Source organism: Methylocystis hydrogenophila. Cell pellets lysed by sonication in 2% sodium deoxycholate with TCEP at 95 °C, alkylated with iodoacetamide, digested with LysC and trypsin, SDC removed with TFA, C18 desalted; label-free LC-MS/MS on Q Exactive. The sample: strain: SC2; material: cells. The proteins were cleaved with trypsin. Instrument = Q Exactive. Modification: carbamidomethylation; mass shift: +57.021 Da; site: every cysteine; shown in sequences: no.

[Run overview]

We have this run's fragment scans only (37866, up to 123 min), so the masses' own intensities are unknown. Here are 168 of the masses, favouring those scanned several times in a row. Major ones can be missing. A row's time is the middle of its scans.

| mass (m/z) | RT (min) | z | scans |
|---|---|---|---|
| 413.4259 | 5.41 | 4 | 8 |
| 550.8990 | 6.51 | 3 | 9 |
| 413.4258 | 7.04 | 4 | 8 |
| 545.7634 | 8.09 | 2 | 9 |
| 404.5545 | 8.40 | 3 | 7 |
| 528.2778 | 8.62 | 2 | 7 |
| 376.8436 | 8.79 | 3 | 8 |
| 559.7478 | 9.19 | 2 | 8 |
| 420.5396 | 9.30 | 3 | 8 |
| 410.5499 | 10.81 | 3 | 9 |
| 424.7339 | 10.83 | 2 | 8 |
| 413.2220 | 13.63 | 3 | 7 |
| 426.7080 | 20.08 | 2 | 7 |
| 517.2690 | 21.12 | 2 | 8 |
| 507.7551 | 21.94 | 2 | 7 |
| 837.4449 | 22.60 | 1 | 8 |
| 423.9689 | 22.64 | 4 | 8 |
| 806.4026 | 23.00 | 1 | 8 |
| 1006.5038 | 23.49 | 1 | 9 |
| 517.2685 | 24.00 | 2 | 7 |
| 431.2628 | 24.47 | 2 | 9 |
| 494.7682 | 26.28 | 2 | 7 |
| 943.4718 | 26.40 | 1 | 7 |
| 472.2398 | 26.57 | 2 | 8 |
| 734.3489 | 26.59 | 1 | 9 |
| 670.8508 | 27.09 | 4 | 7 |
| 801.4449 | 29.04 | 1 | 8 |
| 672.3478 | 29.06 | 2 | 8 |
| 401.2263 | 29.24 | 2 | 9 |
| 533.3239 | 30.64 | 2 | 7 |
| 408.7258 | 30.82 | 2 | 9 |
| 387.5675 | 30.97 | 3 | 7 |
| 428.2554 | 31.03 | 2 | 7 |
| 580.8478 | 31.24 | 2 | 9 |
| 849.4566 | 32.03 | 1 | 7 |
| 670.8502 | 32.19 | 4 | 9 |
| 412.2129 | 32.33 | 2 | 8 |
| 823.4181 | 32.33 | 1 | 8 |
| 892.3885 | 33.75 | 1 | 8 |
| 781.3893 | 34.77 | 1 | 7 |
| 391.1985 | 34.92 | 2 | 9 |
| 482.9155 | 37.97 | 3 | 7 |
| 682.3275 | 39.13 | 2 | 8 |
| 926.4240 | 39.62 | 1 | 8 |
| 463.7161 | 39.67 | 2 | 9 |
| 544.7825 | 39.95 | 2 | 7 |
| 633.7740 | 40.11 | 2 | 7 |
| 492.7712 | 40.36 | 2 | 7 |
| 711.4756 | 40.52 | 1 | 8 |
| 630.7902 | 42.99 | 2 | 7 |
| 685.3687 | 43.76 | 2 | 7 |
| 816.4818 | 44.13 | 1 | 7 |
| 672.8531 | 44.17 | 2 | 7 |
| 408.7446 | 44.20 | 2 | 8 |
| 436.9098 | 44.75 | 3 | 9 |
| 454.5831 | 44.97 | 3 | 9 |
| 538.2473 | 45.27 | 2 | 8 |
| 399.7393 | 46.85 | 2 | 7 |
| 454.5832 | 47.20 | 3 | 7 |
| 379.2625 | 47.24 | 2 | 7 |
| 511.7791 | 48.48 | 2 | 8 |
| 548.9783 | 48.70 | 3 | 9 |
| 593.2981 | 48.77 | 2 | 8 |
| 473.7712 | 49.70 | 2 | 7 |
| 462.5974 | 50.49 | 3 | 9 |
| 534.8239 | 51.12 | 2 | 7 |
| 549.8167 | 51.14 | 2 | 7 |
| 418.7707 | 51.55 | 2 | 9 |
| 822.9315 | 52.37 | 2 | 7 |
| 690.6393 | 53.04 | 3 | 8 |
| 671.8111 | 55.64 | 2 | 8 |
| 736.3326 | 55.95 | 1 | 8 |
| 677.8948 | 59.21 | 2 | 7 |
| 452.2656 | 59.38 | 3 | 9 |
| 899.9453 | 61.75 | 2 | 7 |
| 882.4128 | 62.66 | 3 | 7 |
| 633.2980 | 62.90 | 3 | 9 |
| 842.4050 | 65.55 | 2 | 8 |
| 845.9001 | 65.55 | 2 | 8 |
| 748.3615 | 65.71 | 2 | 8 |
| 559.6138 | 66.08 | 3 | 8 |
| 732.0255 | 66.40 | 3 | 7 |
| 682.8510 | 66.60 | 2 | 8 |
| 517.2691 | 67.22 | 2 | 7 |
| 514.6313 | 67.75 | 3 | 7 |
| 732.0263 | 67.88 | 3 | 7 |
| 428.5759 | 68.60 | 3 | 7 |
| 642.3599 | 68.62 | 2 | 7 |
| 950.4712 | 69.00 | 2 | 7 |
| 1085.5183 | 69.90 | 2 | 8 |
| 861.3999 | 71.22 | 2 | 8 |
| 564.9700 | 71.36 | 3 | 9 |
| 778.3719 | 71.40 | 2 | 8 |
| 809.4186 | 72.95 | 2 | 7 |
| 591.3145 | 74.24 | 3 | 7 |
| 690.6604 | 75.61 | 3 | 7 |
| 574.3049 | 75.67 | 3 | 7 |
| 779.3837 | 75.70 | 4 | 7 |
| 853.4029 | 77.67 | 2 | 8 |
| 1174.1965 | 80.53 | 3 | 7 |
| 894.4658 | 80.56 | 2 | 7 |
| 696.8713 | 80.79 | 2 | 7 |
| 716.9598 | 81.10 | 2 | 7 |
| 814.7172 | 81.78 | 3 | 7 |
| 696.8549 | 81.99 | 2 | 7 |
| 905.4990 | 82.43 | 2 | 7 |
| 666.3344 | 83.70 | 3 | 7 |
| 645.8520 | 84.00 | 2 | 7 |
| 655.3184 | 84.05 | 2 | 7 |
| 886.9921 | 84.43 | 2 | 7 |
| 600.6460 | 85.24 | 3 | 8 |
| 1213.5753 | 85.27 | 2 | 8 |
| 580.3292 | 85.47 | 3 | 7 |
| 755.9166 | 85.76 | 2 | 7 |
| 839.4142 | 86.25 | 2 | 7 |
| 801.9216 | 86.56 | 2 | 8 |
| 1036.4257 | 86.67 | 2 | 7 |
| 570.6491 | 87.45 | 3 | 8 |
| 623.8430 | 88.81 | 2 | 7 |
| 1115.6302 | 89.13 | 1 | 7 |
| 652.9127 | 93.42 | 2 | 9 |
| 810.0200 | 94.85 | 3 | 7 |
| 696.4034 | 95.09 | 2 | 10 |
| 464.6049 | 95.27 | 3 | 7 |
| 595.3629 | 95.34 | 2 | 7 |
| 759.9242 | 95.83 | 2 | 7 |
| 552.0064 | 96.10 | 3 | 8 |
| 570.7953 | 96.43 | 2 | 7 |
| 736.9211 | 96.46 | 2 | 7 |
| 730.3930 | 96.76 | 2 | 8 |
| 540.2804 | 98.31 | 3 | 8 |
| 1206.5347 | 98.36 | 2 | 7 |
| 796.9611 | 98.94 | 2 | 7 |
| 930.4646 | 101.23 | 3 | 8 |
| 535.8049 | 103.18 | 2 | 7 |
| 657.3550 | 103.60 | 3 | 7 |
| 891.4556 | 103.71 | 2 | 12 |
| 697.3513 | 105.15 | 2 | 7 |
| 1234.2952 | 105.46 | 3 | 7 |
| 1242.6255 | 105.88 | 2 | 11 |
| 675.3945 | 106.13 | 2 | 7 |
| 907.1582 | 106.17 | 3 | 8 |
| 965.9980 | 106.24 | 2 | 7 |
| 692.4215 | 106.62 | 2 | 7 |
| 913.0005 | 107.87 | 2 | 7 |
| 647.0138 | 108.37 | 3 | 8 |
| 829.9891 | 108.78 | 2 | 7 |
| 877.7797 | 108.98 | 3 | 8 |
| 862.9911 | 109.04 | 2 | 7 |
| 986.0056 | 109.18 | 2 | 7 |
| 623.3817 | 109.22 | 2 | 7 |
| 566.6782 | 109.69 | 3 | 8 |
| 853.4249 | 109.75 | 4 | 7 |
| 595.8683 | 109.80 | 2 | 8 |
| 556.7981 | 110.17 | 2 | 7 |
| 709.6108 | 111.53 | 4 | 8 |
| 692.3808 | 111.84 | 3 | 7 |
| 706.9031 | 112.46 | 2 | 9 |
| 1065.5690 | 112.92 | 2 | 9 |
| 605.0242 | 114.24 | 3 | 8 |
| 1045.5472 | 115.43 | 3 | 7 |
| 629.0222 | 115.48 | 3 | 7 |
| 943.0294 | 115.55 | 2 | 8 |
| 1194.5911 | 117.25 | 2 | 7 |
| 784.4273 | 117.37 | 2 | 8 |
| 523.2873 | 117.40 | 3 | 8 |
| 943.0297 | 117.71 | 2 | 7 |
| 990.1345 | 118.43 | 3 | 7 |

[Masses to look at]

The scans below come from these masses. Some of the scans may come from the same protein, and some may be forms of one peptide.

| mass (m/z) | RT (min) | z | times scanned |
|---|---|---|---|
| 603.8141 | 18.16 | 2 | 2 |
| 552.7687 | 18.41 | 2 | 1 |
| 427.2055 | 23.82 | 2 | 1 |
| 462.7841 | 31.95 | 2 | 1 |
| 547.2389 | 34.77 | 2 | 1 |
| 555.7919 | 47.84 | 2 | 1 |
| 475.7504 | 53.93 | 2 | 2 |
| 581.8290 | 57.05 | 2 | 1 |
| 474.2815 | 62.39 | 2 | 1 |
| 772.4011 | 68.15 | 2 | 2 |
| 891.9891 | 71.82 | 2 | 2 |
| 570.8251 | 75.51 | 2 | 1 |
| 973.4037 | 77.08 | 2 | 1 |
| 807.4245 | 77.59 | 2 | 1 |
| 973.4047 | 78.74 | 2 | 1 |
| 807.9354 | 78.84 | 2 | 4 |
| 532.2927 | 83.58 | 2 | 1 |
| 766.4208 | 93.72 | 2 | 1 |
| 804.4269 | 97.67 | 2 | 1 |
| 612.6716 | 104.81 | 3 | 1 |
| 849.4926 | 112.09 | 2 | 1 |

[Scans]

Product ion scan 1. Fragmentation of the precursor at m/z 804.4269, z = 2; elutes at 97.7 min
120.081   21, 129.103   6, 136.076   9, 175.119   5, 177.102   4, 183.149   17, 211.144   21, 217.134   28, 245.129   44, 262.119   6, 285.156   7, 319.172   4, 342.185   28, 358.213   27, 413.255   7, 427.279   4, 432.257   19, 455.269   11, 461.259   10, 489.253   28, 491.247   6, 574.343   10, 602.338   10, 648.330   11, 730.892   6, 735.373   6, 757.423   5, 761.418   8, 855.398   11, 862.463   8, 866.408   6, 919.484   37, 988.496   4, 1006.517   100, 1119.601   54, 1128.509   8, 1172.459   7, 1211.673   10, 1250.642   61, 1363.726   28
Best hit: FPIMISGTITDLSGR
Probability: 0.99
Runners-up: none
Interpreted peaks:
y1 +R 175.119
y3 +SG 319.172
y4 +L 432.257
y6 +TD 648.330
y7 +I 761.418
y8 +T 862.463
y9 +G 919.484
y10 +S 1006.517
y11 +I 1119.601
y12 +M 1250.642
y13 +I 1363.726
y14++ +P 730.892
b2 +FP 245.129
b3 +I 358.213
b4 +M 489.253
b5 +I 602.338
a2 217.134
a4 461.259
a5 574.343
int. PI-CO 183.149
int. PI 211.144
int. PIM 342.185
int. PIMI 455.269
imm. F 120.081
Likely co-fragmented peptide: TPHDEWDYAGINFMMLSEQK, charge 3, m/z 804.69; its peaks: y4 491.247, y6 735.373, y7 866.408, b10 1172.459

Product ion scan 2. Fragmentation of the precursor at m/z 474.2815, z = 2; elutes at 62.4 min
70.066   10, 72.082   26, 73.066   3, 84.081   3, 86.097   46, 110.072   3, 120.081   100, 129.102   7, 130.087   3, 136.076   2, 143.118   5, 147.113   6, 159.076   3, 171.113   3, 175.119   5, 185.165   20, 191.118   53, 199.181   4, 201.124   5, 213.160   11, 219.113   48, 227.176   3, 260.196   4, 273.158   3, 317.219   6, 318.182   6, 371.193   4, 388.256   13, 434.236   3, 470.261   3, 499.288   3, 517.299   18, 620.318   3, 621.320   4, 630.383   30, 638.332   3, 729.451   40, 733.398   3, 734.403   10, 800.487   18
Best hit: FAVIEAGLK
Probability: 0.99
Runners-up: none
Interpreted peaks:
y1 +K 147.113
y2 +L 260.196
y3 +G 317.219
y4 +A 388.256
y5 +E 517.299
y6 +I 630.383
y7 +V 729.451
y8 +A 800.487
b2 +FA 219.113
b3 +V 318.182
y1-H2O 129.102
y1-NH3 130.087
y5-H2O 499.288
a2 191.118
int. AV-CO 143.118
int. AV 171.113
int. VI-CO 185.165
int. VI 213.160
int. IEAG 371.193
imm. V 72.082
imm. K-NH3 84.081
imm. L/I 86.097
imm. F 120.081

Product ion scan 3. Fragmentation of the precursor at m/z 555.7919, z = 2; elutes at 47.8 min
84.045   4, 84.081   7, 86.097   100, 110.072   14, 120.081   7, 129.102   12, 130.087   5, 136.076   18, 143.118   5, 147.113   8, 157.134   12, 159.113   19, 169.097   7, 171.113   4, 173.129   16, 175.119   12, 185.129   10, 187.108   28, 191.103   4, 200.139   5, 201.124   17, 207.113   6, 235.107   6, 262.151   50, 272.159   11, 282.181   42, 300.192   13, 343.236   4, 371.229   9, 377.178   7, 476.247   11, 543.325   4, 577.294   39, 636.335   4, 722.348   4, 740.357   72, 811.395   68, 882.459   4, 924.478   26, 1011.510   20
Best hit: VSLAYTVDSR
Probability: 0.99
Runners-up: none
Interpreted peaks:
y1 +R 175.119
y2 +S 262.151
y3 +D 377.178
y4 +V 476.247
y5 +T 577.294
y6 +Y 740.357
y7 +A 811.395
y8 +L 924.478
y9 +S 1011.510
b2 +VS 187.108
b3 +L 300.192
b4 +A 371.229
y6-H2O 722.348
b2-H2O 169.097
b3-H2O 282.181
a2 159.113
a4 343.236
int. LA-CO 157.134
int. SL-CO 173.129
int. LA 185.129
int. SL 201.124
int. AY-CO 207.113
int. AY 235.107
int. SLA 272.159
imm. L/I 86.097
imm. Y 136.076

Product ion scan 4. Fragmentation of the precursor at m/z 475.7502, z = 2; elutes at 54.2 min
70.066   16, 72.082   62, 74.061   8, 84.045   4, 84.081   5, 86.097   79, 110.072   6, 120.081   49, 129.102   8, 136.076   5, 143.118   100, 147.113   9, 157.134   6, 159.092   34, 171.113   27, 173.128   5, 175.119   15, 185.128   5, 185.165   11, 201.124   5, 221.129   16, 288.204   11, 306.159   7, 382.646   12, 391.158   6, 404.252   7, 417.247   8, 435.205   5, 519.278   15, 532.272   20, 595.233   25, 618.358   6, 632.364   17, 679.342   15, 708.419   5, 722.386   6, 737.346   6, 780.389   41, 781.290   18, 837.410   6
Best hit: AVTFDELR
Probability: 0.99
Runners-up: none
Interpreted peaks:
y1 +R 175.119
y2 +L 288.204
y3 +E 417.247
y4 +D 532.272
y5 +F 679.342
y6 +T 780.389
b2 +AV 171.113
a2 143.118
int. VT-CO 173.128
int. VT 201.124
imm. V 72.082
imm. T 74.061
imm. E-H2O 84.045
imm. L/I 86.097
imm. F 120.081

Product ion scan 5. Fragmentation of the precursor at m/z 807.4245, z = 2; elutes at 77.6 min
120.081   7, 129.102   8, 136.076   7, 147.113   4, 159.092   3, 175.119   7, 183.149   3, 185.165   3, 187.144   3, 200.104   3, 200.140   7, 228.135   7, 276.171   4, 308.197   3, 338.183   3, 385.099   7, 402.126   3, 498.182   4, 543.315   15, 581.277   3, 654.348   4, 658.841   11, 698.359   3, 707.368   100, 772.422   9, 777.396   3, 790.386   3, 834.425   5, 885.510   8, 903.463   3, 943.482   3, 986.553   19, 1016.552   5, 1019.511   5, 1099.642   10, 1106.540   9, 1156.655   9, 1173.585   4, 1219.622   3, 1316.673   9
Best hit: GN[+0.9840]NDLLTLTQPDAIK
Probability: 0.75
Runners-up: GNN[+0.9840]DLLTLTQPDAIK [0.25]
The site of the modification is ambiguous.
Interpreted peaks for the leading candidate:
y1 +K 147.113
y5 543.315
y7 +TQ 772.422
y8 +L 885.510
y9 +T 986.553
y10 +L 1099.642
b4 402.126
b9 943.482
y1-H2O 129.102
y6-NH3 654.348
b4-NH3 385.099
b5-NH3 498.182

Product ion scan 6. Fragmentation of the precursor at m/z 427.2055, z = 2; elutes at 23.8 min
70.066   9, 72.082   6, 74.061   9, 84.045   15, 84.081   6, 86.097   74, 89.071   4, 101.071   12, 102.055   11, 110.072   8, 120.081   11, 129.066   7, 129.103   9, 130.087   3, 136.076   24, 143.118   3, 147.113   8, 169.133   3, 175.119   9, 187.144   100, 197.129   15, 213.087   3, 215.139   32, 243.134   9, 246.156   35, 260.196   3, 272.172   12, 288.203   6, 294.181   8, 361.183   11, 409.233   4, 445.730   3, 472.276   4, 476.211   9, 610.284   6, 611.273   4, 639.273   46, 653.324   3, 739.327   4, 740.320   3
Best hit: TLYDDAR
Probability: 0.99
Runners-up: none
Interpreted peaks:
y1 +R 175.119
y2 +A 246.156
y3 +D 361.183
y4 +D 476.211
y5 +Y 639.273
b2 +TL 215.139
b2-H2O 197.129
a1 74.061
a2 187.144
imm. L/I 86.097
imm. Y 136.076

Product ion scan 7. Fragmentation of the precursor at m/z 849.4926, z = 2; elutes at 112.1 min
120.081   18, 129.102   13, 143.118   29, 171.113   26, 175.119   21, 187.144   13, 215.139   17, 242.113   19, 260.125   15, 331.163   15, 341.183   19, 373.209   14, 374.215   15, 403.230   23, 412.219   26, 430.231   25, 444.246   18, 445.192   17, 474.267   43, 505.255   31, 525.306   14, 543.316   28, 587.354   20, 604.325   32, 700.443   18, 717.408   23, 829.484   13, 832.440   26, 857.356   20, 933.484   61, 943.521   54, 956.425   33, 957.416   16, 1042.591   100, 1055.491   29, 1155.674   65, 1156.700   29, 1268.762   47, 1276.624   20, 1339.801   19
Best hit: AVSTALIVNELIANAAK
Probability: 0.99
Runners-up: none
Interpreted peaks:
y4 403.230
y5 +A 474.267
y6 +I 587.354
y7 +L 700.443
y8 +E 829.484
y9 +N 943.521
y10 +V 1042.591
y11 +I 1155.674
y12 +L 1268.762
y13 +A 1339.801
b2 +AV 171.113
b5 +STA 430.231
b6 +L 543.316
y1-H2O 129.102
b4-H2O 341.183
b5-H2O 412.219
b6-H2O 525.306
a2 143.118
int. STA-H2O 242.113
int. STA 260.125
int. STAL 373.209

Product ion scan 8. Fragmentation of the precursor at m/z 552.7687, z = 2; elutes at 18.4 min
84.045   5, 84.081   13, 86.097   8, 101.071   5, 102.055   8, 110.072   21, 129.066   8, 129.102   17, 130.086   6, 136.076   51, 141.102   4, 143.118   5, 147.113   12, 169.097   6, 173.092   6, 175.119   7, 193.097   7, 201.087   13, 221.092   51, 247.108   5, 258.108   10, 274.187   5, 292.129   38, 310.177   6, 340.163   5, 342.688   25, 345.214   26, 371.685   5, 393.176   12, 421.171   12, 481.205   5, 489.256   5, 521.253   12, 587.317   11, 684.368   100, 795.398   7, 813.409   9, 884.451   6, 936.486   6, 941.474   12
Best hit: YGAEPGGGAPTK
Probability: 0.99
Runners-up: none
Interpreted peaks:
y1 +K 147.113
y3 +PT 345.214
y7 587.317
y8 +P 684.368
y8++ 342.688
y9 +E 813.409
y10 +A 884.451
y11 +G 941.474
b2 +YG 221.092
b3 +A 292.129
b4 +E 421.171
y1-H2O 129.102
y1-NH3 130.086
y9-H2O 795.398
a2 193.097
a4 393.176
int. GA-CO 101.071
int. GA 129.066
int. AP-CO 141.102
int. AP 169.097
int. AE-CO 173.092
int. AE 201.087
int. GAE 258.108
int. PGGGA 340.163
imm. E-H2O 84.045
imm. K-NH3 84.081
imm. E 102.055
imm. Y 136.076

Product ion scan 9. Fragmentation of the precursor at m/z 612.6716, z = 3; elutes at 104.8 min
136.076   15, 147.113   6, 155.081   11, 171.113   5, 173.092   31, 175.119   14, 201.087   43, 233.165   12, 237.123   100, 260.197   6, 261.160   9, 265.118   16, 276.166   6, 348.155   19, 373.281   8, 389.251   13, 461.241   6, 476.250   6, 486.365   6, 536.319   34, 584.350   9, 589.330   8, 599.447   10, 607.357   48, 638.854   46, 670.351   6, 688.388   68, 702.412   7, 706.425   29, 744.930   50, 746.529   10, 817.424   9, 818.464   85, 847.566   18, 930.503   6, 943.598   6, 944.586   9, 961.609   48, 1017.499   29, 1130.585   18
Best hit: AEFLVGRDEIVAFLTR
Probability: 0.99
Runners-up: none
Interpreted peaks:
y1 +R 175.119
y2 +T 276.166
y3 +L 389.251
y4 +F 536.319
y5 +A 607.357
y6 +V 706.425
y11++ 638.854
y12++ +V 688.388
y13++ +L 744.930
y14++ +F 818.464
b2 +AE 201.087
b3 +F 348.155
b4 +L 461.241
b9 1017.499
b10 +I 1130.585
a2 173.092
int. VA 171.113
int. FL-CO 233.165
int. FL 261.160

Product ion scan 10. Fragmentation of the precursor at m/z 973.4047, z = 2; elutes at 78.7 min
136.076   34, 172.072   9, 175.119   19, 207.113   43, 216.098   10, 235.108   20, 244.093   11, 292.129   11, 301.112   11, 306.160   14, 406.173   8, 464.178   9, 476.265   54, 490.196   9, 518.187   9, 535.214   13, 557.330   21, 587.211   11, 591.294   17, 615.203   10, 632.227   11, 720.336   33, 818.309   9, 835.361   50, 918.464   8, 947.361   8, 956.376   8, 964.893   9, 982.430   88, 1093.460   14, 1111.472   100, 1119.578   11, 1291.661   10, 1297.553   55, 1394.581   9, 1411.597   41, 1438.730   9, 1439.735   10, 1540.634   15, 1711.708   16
Best hit: AYGNENWEFDEDGLMR
Probability: 0.99
Runners-up: none
Interpreted peaks:
y1 +R 175.119
y2 +M 306.160
y4 +GL 476.265
y5 +D 591.294
y6 +E 720.336
y7 +D 835.361
y8 +F 982.430
y9 +E 1111.472
y10 +W 1297.553
y11 +N 1411.597
y12 +E 1540.634
y14 +GN 1711.708
b2 +AY 235.108
b3 +G 292.129
b4 +N 406.173
b5 +E 535.214
y9-H2O 1093.460
y11-NH3 1394.581
b5-NH3 518.187
b6-NH3 632.227
b7-NH3 818.309
b8-NH3 947.361
a2 207.113
precursor-NH3++ 964.893
int. GN 172.072
int. NE-CO 216.098
int. NE 244.093
int. GNE 301.112
int. YGNE 464.178
imm. Y 136.076

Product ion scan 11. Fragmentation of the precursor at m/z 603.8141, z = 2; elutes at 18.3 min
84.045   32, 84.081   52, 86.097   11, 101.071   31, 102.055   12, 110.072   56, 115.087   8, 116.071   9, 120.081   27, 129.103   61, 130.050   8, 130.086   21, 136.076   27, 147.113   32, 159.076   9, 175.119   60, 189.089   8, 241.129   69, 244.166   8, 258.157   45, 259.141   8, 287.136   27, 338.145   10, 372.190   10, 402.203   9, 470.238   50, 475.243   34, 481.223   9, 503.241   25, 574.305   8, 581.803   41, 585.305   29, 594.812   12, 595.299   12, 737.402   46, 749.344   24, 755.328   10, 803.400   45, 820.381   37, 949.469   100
Best hit: TRPDYVAQTR
Probability: 0.90
Runners-up: none
Interpreted peaks:
y1 +R 175.119
y6 737.402
y8 +PD 949.469
y8++ 475.243
b2 +TR 258.157
b4 +PD 470.238
b7 +YVA 803.400
b7++ 402.203
y2-NH3 259.141
b2-NH3 241.129
precursor-H2O++ 594.812
precursor-NH3++ 595.299
imm. Q-NH3 84.045
imm. Q 101.071
imm. Y 136.076

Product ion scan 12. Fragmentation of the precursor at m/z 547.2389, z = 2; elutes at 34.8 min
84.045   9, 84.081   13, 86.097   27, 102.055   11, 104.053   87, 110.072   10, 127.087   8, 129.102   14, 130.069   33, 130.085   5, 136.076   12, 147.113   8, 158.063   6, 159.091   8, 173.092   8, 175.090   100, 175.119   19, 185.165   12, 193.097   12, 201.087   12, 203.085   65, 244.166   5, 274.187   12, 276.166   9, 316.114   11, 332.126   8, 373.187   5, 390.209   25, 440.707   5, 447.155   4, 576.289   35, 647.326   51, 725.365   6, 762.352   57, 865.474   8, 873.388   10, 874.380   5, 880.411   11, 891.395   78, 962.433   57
Best hit: MAEDAWNTR
Probability: 0.99
Runners-up: none
Interpreted peaks:
y1 +R 175.119
y2 +T 276.166
y3 +N 390.209
y4 +W 576.289
y5 +A 647.326
y6 +D 762.352
y7 +E 891.395
y8 +A 962.433
b2 +MA 203.085
b3 +E 332.126
b4 +D 447.155
y7-H2O 873.388
a2 175.090
int. AE-CO 173.092
int. AE 201.087
int. AED 316.114
imm. E-H2O 84.045
imm. E 102.055
imm. M 104.053
imm. W 159.091

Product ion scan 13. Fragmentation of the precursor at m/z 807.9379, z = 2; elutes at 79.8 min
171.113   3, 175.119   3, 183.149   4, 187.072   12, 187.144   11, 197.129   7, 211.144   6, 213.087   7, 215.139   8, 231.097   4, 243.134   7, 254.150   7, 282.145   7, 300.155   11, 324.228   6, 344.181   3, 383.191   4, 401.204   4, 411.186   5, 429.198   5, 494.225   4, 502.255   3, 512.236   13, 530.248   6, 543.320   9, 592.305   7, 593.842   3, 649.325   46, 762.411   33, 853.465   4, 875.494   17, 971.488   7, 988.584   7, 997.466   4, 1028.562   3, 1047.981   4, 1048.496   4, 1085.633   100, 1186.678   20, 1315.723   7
Best hit: not identified

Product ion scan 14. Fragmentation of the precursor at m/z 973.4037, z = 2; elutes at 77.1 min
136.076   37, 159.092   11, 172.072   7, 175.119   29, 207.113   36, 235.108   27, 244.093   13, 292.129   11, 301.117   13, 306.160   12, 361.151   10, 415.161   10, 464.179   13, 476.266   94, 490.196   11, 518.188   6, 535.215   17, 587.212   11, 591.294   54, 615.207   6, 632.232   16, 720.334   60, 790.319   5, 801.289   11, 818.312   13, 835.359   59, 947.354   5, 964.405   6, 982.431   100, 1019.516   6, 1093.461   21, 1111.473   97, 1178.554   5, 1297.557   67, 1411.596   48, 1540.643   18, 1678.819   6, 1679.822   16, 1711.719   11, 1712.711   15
Same precursor as scan 10, but 2 min earlier. The peaks in common include scan 10's y6, y7, y8, y9, y10, y11, y12 and y14.
Best hit: AYGNENWEFDEDGLMR
Probability: 0.99
Runners-up: none
Interpreted peaks:
y1 +R 175.119
y2 +M 306.160
y4 +GL 476.266
y5 +D 591.294
y6 +E 720.334
y7 +D 835.359
y8 +F 982.431
y9 +E 1111.473
y10 +W 1297.557
y11 +N 1411.596
y12 +E 1540.643
y14 +GN 1711.719
b2 +AY 235.108
b3 +G 292.129
b5 +NE 535.215
y9-H2O 1093.461
b5-NH3 518.188
b6-NH3 632.232
b7-NH3 818.312
b8-NH3 947.354
a2 207.113
precursor-H2O++ 964.405
int. GN 172.072
int. NE 244.093
int. GNE 301.117
int. YGNE 464.179
imm. Y 136.076
imm. W 159.092
y14 isotope 1712.711

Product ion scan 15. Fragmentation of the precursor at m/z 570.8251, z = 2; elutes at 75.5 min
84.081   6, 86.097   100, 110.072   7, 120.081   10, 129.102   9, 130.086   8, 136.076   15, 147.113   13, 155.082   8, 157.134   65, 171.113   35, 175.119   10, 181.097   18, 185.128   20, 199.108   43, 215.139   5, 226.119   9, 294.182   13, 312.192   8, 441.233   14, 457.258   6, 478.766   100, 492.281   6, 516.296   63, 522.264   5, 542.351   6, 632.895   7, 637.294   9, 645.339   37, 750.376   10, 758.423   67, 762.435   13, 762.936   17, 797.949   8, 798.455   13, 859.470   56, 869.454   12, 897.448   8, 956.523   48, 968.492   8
Best hit: AIPTIEPMLR
Probability: 0.99
Runners-up: none
Interpreted peaks:
y1 +R 175.119
y4 +PML 516.296
y5 +E 645.339
y6 +I 758.423
y7 +T 859.470
y8 +P 956.523
y8++ 478.766
b2 +AI 185.128
a2 157.134
int. PT-CO 171.113
int. PT-H2O 181.097
int. PT 199.108
int. TI 215.139
int. IPT-H2O 294.182
int. IPT 312.192
int. PTIE 441.233
imm. L/I 86.097

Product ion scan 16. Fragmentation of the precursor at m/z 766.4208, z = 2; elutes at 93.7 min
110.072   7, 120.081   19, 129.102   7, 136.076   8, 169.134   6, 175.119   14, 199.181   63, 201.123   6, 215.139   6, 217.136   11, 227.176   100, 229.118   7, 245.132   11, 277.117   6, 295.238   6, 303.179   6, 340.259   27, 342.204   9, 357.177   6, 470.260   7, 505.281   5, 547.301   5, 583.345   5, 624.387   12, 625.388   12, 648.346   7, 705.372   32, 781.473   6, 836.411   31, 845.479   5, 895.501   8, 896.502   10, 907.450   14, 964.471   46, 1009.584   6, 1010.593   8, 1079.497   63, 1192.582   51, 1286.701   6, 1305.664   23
Best hit: ILILDGAMGTMIQR
Probability: 0.99
Runners-up: none
Interpreted peaks:
y1 +R 175.119
y2 +Q 303.179
y4 +MI 547.301
y5 +T 648.346
y6 +G 705.372
y7 +M 836.411
y8 +A 907.450
y9 +G 964.471
y10 +D 1079.497
y11 +L 1192.582
y12 +I 1305.664
b2 +IL 227.176
b3 +I 340.259
b6 +LDG 625.388
a2 199.181
int. LD-CO 201.123
int. MI-CO 217.136
int. LD 229.118
int. MI 245.132
int. ILD 342.204
int. LDGA 357.177

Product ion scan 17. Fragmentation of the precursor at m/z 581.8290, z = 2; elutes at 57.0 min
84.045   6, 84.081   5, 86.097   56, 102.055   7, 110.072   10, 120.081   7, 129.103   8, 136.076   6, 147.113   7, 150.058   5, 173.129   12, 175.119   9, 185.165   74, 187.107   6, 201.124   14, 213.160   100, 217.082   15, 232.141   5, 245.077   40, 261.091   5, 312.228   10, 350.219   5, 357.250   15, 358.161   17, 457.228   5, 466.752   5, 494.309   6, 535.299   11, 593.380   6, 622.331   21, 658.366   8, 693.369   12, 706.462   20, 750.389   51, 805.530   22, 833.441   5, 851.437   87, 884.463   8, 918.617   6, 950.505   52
Best hit: no peptide assigned

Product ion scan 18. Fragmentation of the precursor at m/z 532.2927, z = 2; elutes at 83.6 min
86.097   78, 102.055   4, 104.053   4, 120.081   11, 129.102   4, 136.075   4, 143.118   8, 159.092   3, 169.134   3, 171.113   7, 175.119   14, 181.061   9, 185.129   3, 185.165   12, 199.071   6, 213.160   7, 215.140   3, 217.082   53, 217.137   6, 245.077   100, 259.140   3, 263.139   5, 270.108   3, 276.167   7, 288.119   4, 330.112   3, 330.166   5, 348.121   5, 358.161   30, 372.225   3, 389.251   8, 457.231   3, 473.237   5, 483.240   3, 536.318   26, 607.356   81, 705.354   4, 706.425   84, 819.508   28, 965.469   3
Against scan 9, this peptide measures about 772.42 Da lighter. The peaks in common include scan 9's y1, y2, y3, y4, y5 and y6. Shifted by that mass: that scan's b9 to 245.077 (b2 here), b10 to 358.161 (b3 here).
Best hit: DEIVAFLTR
Probability: 0.99
Runners-up: none
Interpreted peaks:
y1 +R 175.119
y2 +T 276.167
y3 +L 389.251
y4 +F 536.318
y5 +A 607.356
y6 +V 706.425
y7 +I 819.508
b2 +DE 245.077
b3 +I 358.161
b4 +V 457.231
y2-NH3 259.140
y3-NH3 372.225
a2 217.082
a3 330.166
int. VA-CO 143.118
int. VA 171.113
int. IV-CO 185.165
int. IV 213.160
int. LT 215.140
imm. L/I 86.097
imm. E 102.055
imm. F 120.081

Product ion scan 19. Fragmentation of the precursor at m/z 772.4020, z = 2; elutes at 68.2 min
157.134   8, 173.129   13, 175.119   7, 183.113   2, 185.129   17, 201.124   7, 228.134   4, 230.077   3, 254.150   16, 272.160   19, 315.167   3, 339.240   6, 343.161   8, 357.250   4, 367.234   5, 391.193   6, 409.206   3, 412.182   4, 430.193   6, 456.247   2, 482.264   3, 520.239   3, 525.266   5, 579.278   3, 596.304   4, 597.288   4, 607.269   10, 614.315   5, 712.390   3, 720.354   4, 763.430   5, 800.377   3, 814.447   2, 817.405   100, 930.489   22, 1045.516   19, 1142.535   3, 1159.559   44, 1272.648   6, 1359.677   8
Best hit: LASINDLPISESER
Probability: 0.99
Runners-up: none
Interpreted peaks:
y1 +R 175.119
y3 +SE 391.193
y4 +E 520.239
y5 +S 607.269
y6 +I 720.354
y7 +P 817.405
y7++ 409.206
y8 +L 930.489
y9 +D 1045.516
y10 +N 1159.559
y11 +I 1272.648
y12 +S 1359.677
b2 +LA 185.129
b3 +S 272.160
b6 +IND 614.315
y7-NH3 800.377
y10-NH3 1142.535
b3-H2O 254.150
b4-H2O 367.234
b5-NH3 482.264
b6-H2O 596.304
b6-NH3 597.288
a2 157.134
int. SI-CO 173.129
int. SI-H2O 183.113
int. SI 201.124
int. IN 228.134
int. ND 230.077
int. SIN 315.167
int. IND 343.161
int. SIND 430.193
int. INDL 456.247

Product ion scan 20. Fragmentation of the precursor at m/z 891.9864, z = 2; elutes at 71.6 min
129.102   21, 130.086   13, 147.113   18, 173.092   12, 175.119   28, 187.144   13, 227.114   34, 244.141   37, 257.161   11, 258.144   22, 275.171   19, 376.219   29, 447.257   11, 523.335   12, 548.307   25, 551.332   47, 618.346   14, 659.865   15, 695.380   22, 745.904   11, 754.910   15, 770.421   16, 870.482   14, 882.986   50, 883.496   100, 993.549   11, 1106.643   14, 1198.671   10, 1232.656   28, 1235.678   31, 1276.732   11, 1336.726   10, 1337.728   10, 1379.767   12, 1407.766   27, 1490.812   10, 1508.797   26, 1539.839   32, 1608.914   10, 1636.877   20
Best hit: SRPPLPPFTLETATQK
Probability: 0.99
Runners-up: none
Interpreted peaks:
y1 +K 147.113
y2 +Q 275.171
y3 +T 376.219
y4 +A 447.257
y5 +T 548.307
y11 1232.656
y14 +PPL 1539.839
y14++ 770.421
b2 +SR 244.141
b5 +PPL 551.332
b9 993.549
b10 +L 1106.643
b11 +E 1235.678
b11++ 618.346
b12 +T 1336.726
b13 +A 1407.766
b14 +T 1508.797
b14++ 754.910
b15 +Q 1636.877
y1-H2O 129.102
y1-NH3 130.086
y2-H2O 257.161
y2-NH3 258.144
b2-NH3 227.114
b12-H2O++ 659.865
b13-H2O++ 695.380
b14-H2O 1490.812
b14-H2O++ 745.904
a5 523.335
a13 1379.767
precursor-H2O++ 882.986
int. TA 173.092
b12 isotope 1337.728

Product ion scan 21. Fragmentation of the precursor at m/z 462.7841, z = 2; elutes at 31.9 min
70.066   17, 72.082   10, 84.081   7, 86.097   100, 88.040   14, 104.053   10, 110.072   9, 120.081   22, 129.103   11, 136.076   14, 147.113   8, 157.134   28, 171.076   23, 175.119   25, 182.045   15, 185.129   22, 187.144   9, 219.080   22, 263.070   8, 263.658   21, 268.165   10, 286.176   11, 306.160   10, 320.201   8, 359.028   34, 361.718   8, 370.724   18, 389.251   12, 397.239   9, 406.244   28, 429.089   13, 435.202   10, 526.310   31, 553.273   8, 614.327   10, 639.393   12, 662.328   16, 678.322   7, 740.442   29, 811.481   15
Best hit: IATLHTLR
Probability: 0.99
Runners-up: none
Interpreted peaks:
y1 +R 175.119
y3 +TL 389.251
y4 +H 526.310
y4++ 263.658
y5 +L 639.393
y5++ 320.201
y6 +T 740.442
y6++ 370.724
y7 +A 811.481
y7++ 406.244
b2 +IA 185.129
b3 +T 286.176
y6-H2O++ 361.718
y7-H2O++ 397.239
b3-H2O 268.165
a2 157.134
imm. L/I 86.097
imm. H 110.072

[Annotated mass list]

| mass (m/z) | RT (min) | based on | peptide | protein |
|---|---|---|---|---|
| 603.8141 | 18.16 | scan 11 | TRPDYVAQTR | metH |
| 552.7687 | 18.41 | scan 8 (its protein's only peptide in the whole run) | YGAEPGGGAPTK | fdx (rests on one peptide) |
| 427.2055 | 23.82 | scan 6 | TLYDDAR | metH |
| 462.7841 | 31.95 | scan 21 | IATLHTLR | metH |
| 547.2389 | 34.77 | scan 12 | MAEDAWNTR | a variant or close relative of Nuclear transport factor 2 family protein (A0A3G8M7D7) |
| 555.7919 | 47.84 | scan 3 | VSLAYTVDSR | Nuclear transport factor 2 family protein (A0A3G8M7D7) |
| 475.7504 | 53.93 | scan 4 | AVTFDELR | metH |
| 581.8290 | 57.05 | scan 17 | unlabelled | - |
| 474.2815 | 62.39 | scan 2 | FAVIEAGLK | metH |
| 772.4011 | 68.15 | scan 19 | LASINDLPISESER | Nuclear transport factor 2 family protein (A0A3G8M7D7) |
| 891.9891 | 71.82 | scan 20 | SRPPLPPFTLETATQK | Nuclear transport factor 2 family protein (A0A3G8M7D7) |
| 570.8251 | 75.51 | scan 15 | AIPTIEPMLR | metH |
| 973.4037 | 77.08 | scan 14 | AYGNENWEFDEDGLMR | Nuclear transport factor 2 family protein (A0A3G8M7D7) |
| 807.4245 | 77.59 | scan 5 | GN[+0.9840]NDLLTLTQPDAIK (site uncertain) | metH |
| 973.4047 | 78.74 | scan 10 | AYGNENWEFDEDGLMR | Nuclear transport factor 2 family protein (A0A3G8M7D7) |
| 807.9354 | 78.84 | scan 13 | unlabelled | - |
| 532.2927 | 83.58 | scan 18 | DEIVAFLTR | Nuclear transport factor 2 family protein (A0A3G8M7D7) |
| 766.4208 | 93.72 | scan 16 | ILILDGAMGTMIQR | metH |
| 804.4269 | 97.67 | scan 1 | FPIMISGTITDLSGR | metH |
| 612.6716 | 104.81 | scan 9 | AEFLVGRDEIVAFLTR | Nuclear transport factor 2 family protein (A0A3G8M7D7) |
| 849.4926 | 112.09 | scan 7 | AVSTALIVNELIANAAK | histidine kinase (A0ABX6ED83) |

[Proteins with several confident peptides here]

- Scans 1, 2, 4, 5, 6, 11, 15, 16 and 21: 9 peptides of Methionine synthase (metH, A0ABX6EIT0, Methylocystis rosea). These scans cover residues 23-36, 58-72, 159-166, 213-227, 338-347, 444-452, 880-889, 981-987 and 1029-1036 of its 1240 residues.
- Scans 3, 9, 10, 12, 14, 18, 19 and 20: 7 peptides of Nuclear transport factor 2 family protein (EHO51_14820, A0A3G8M7D7, Methylocystis rosea) or of its close relatives.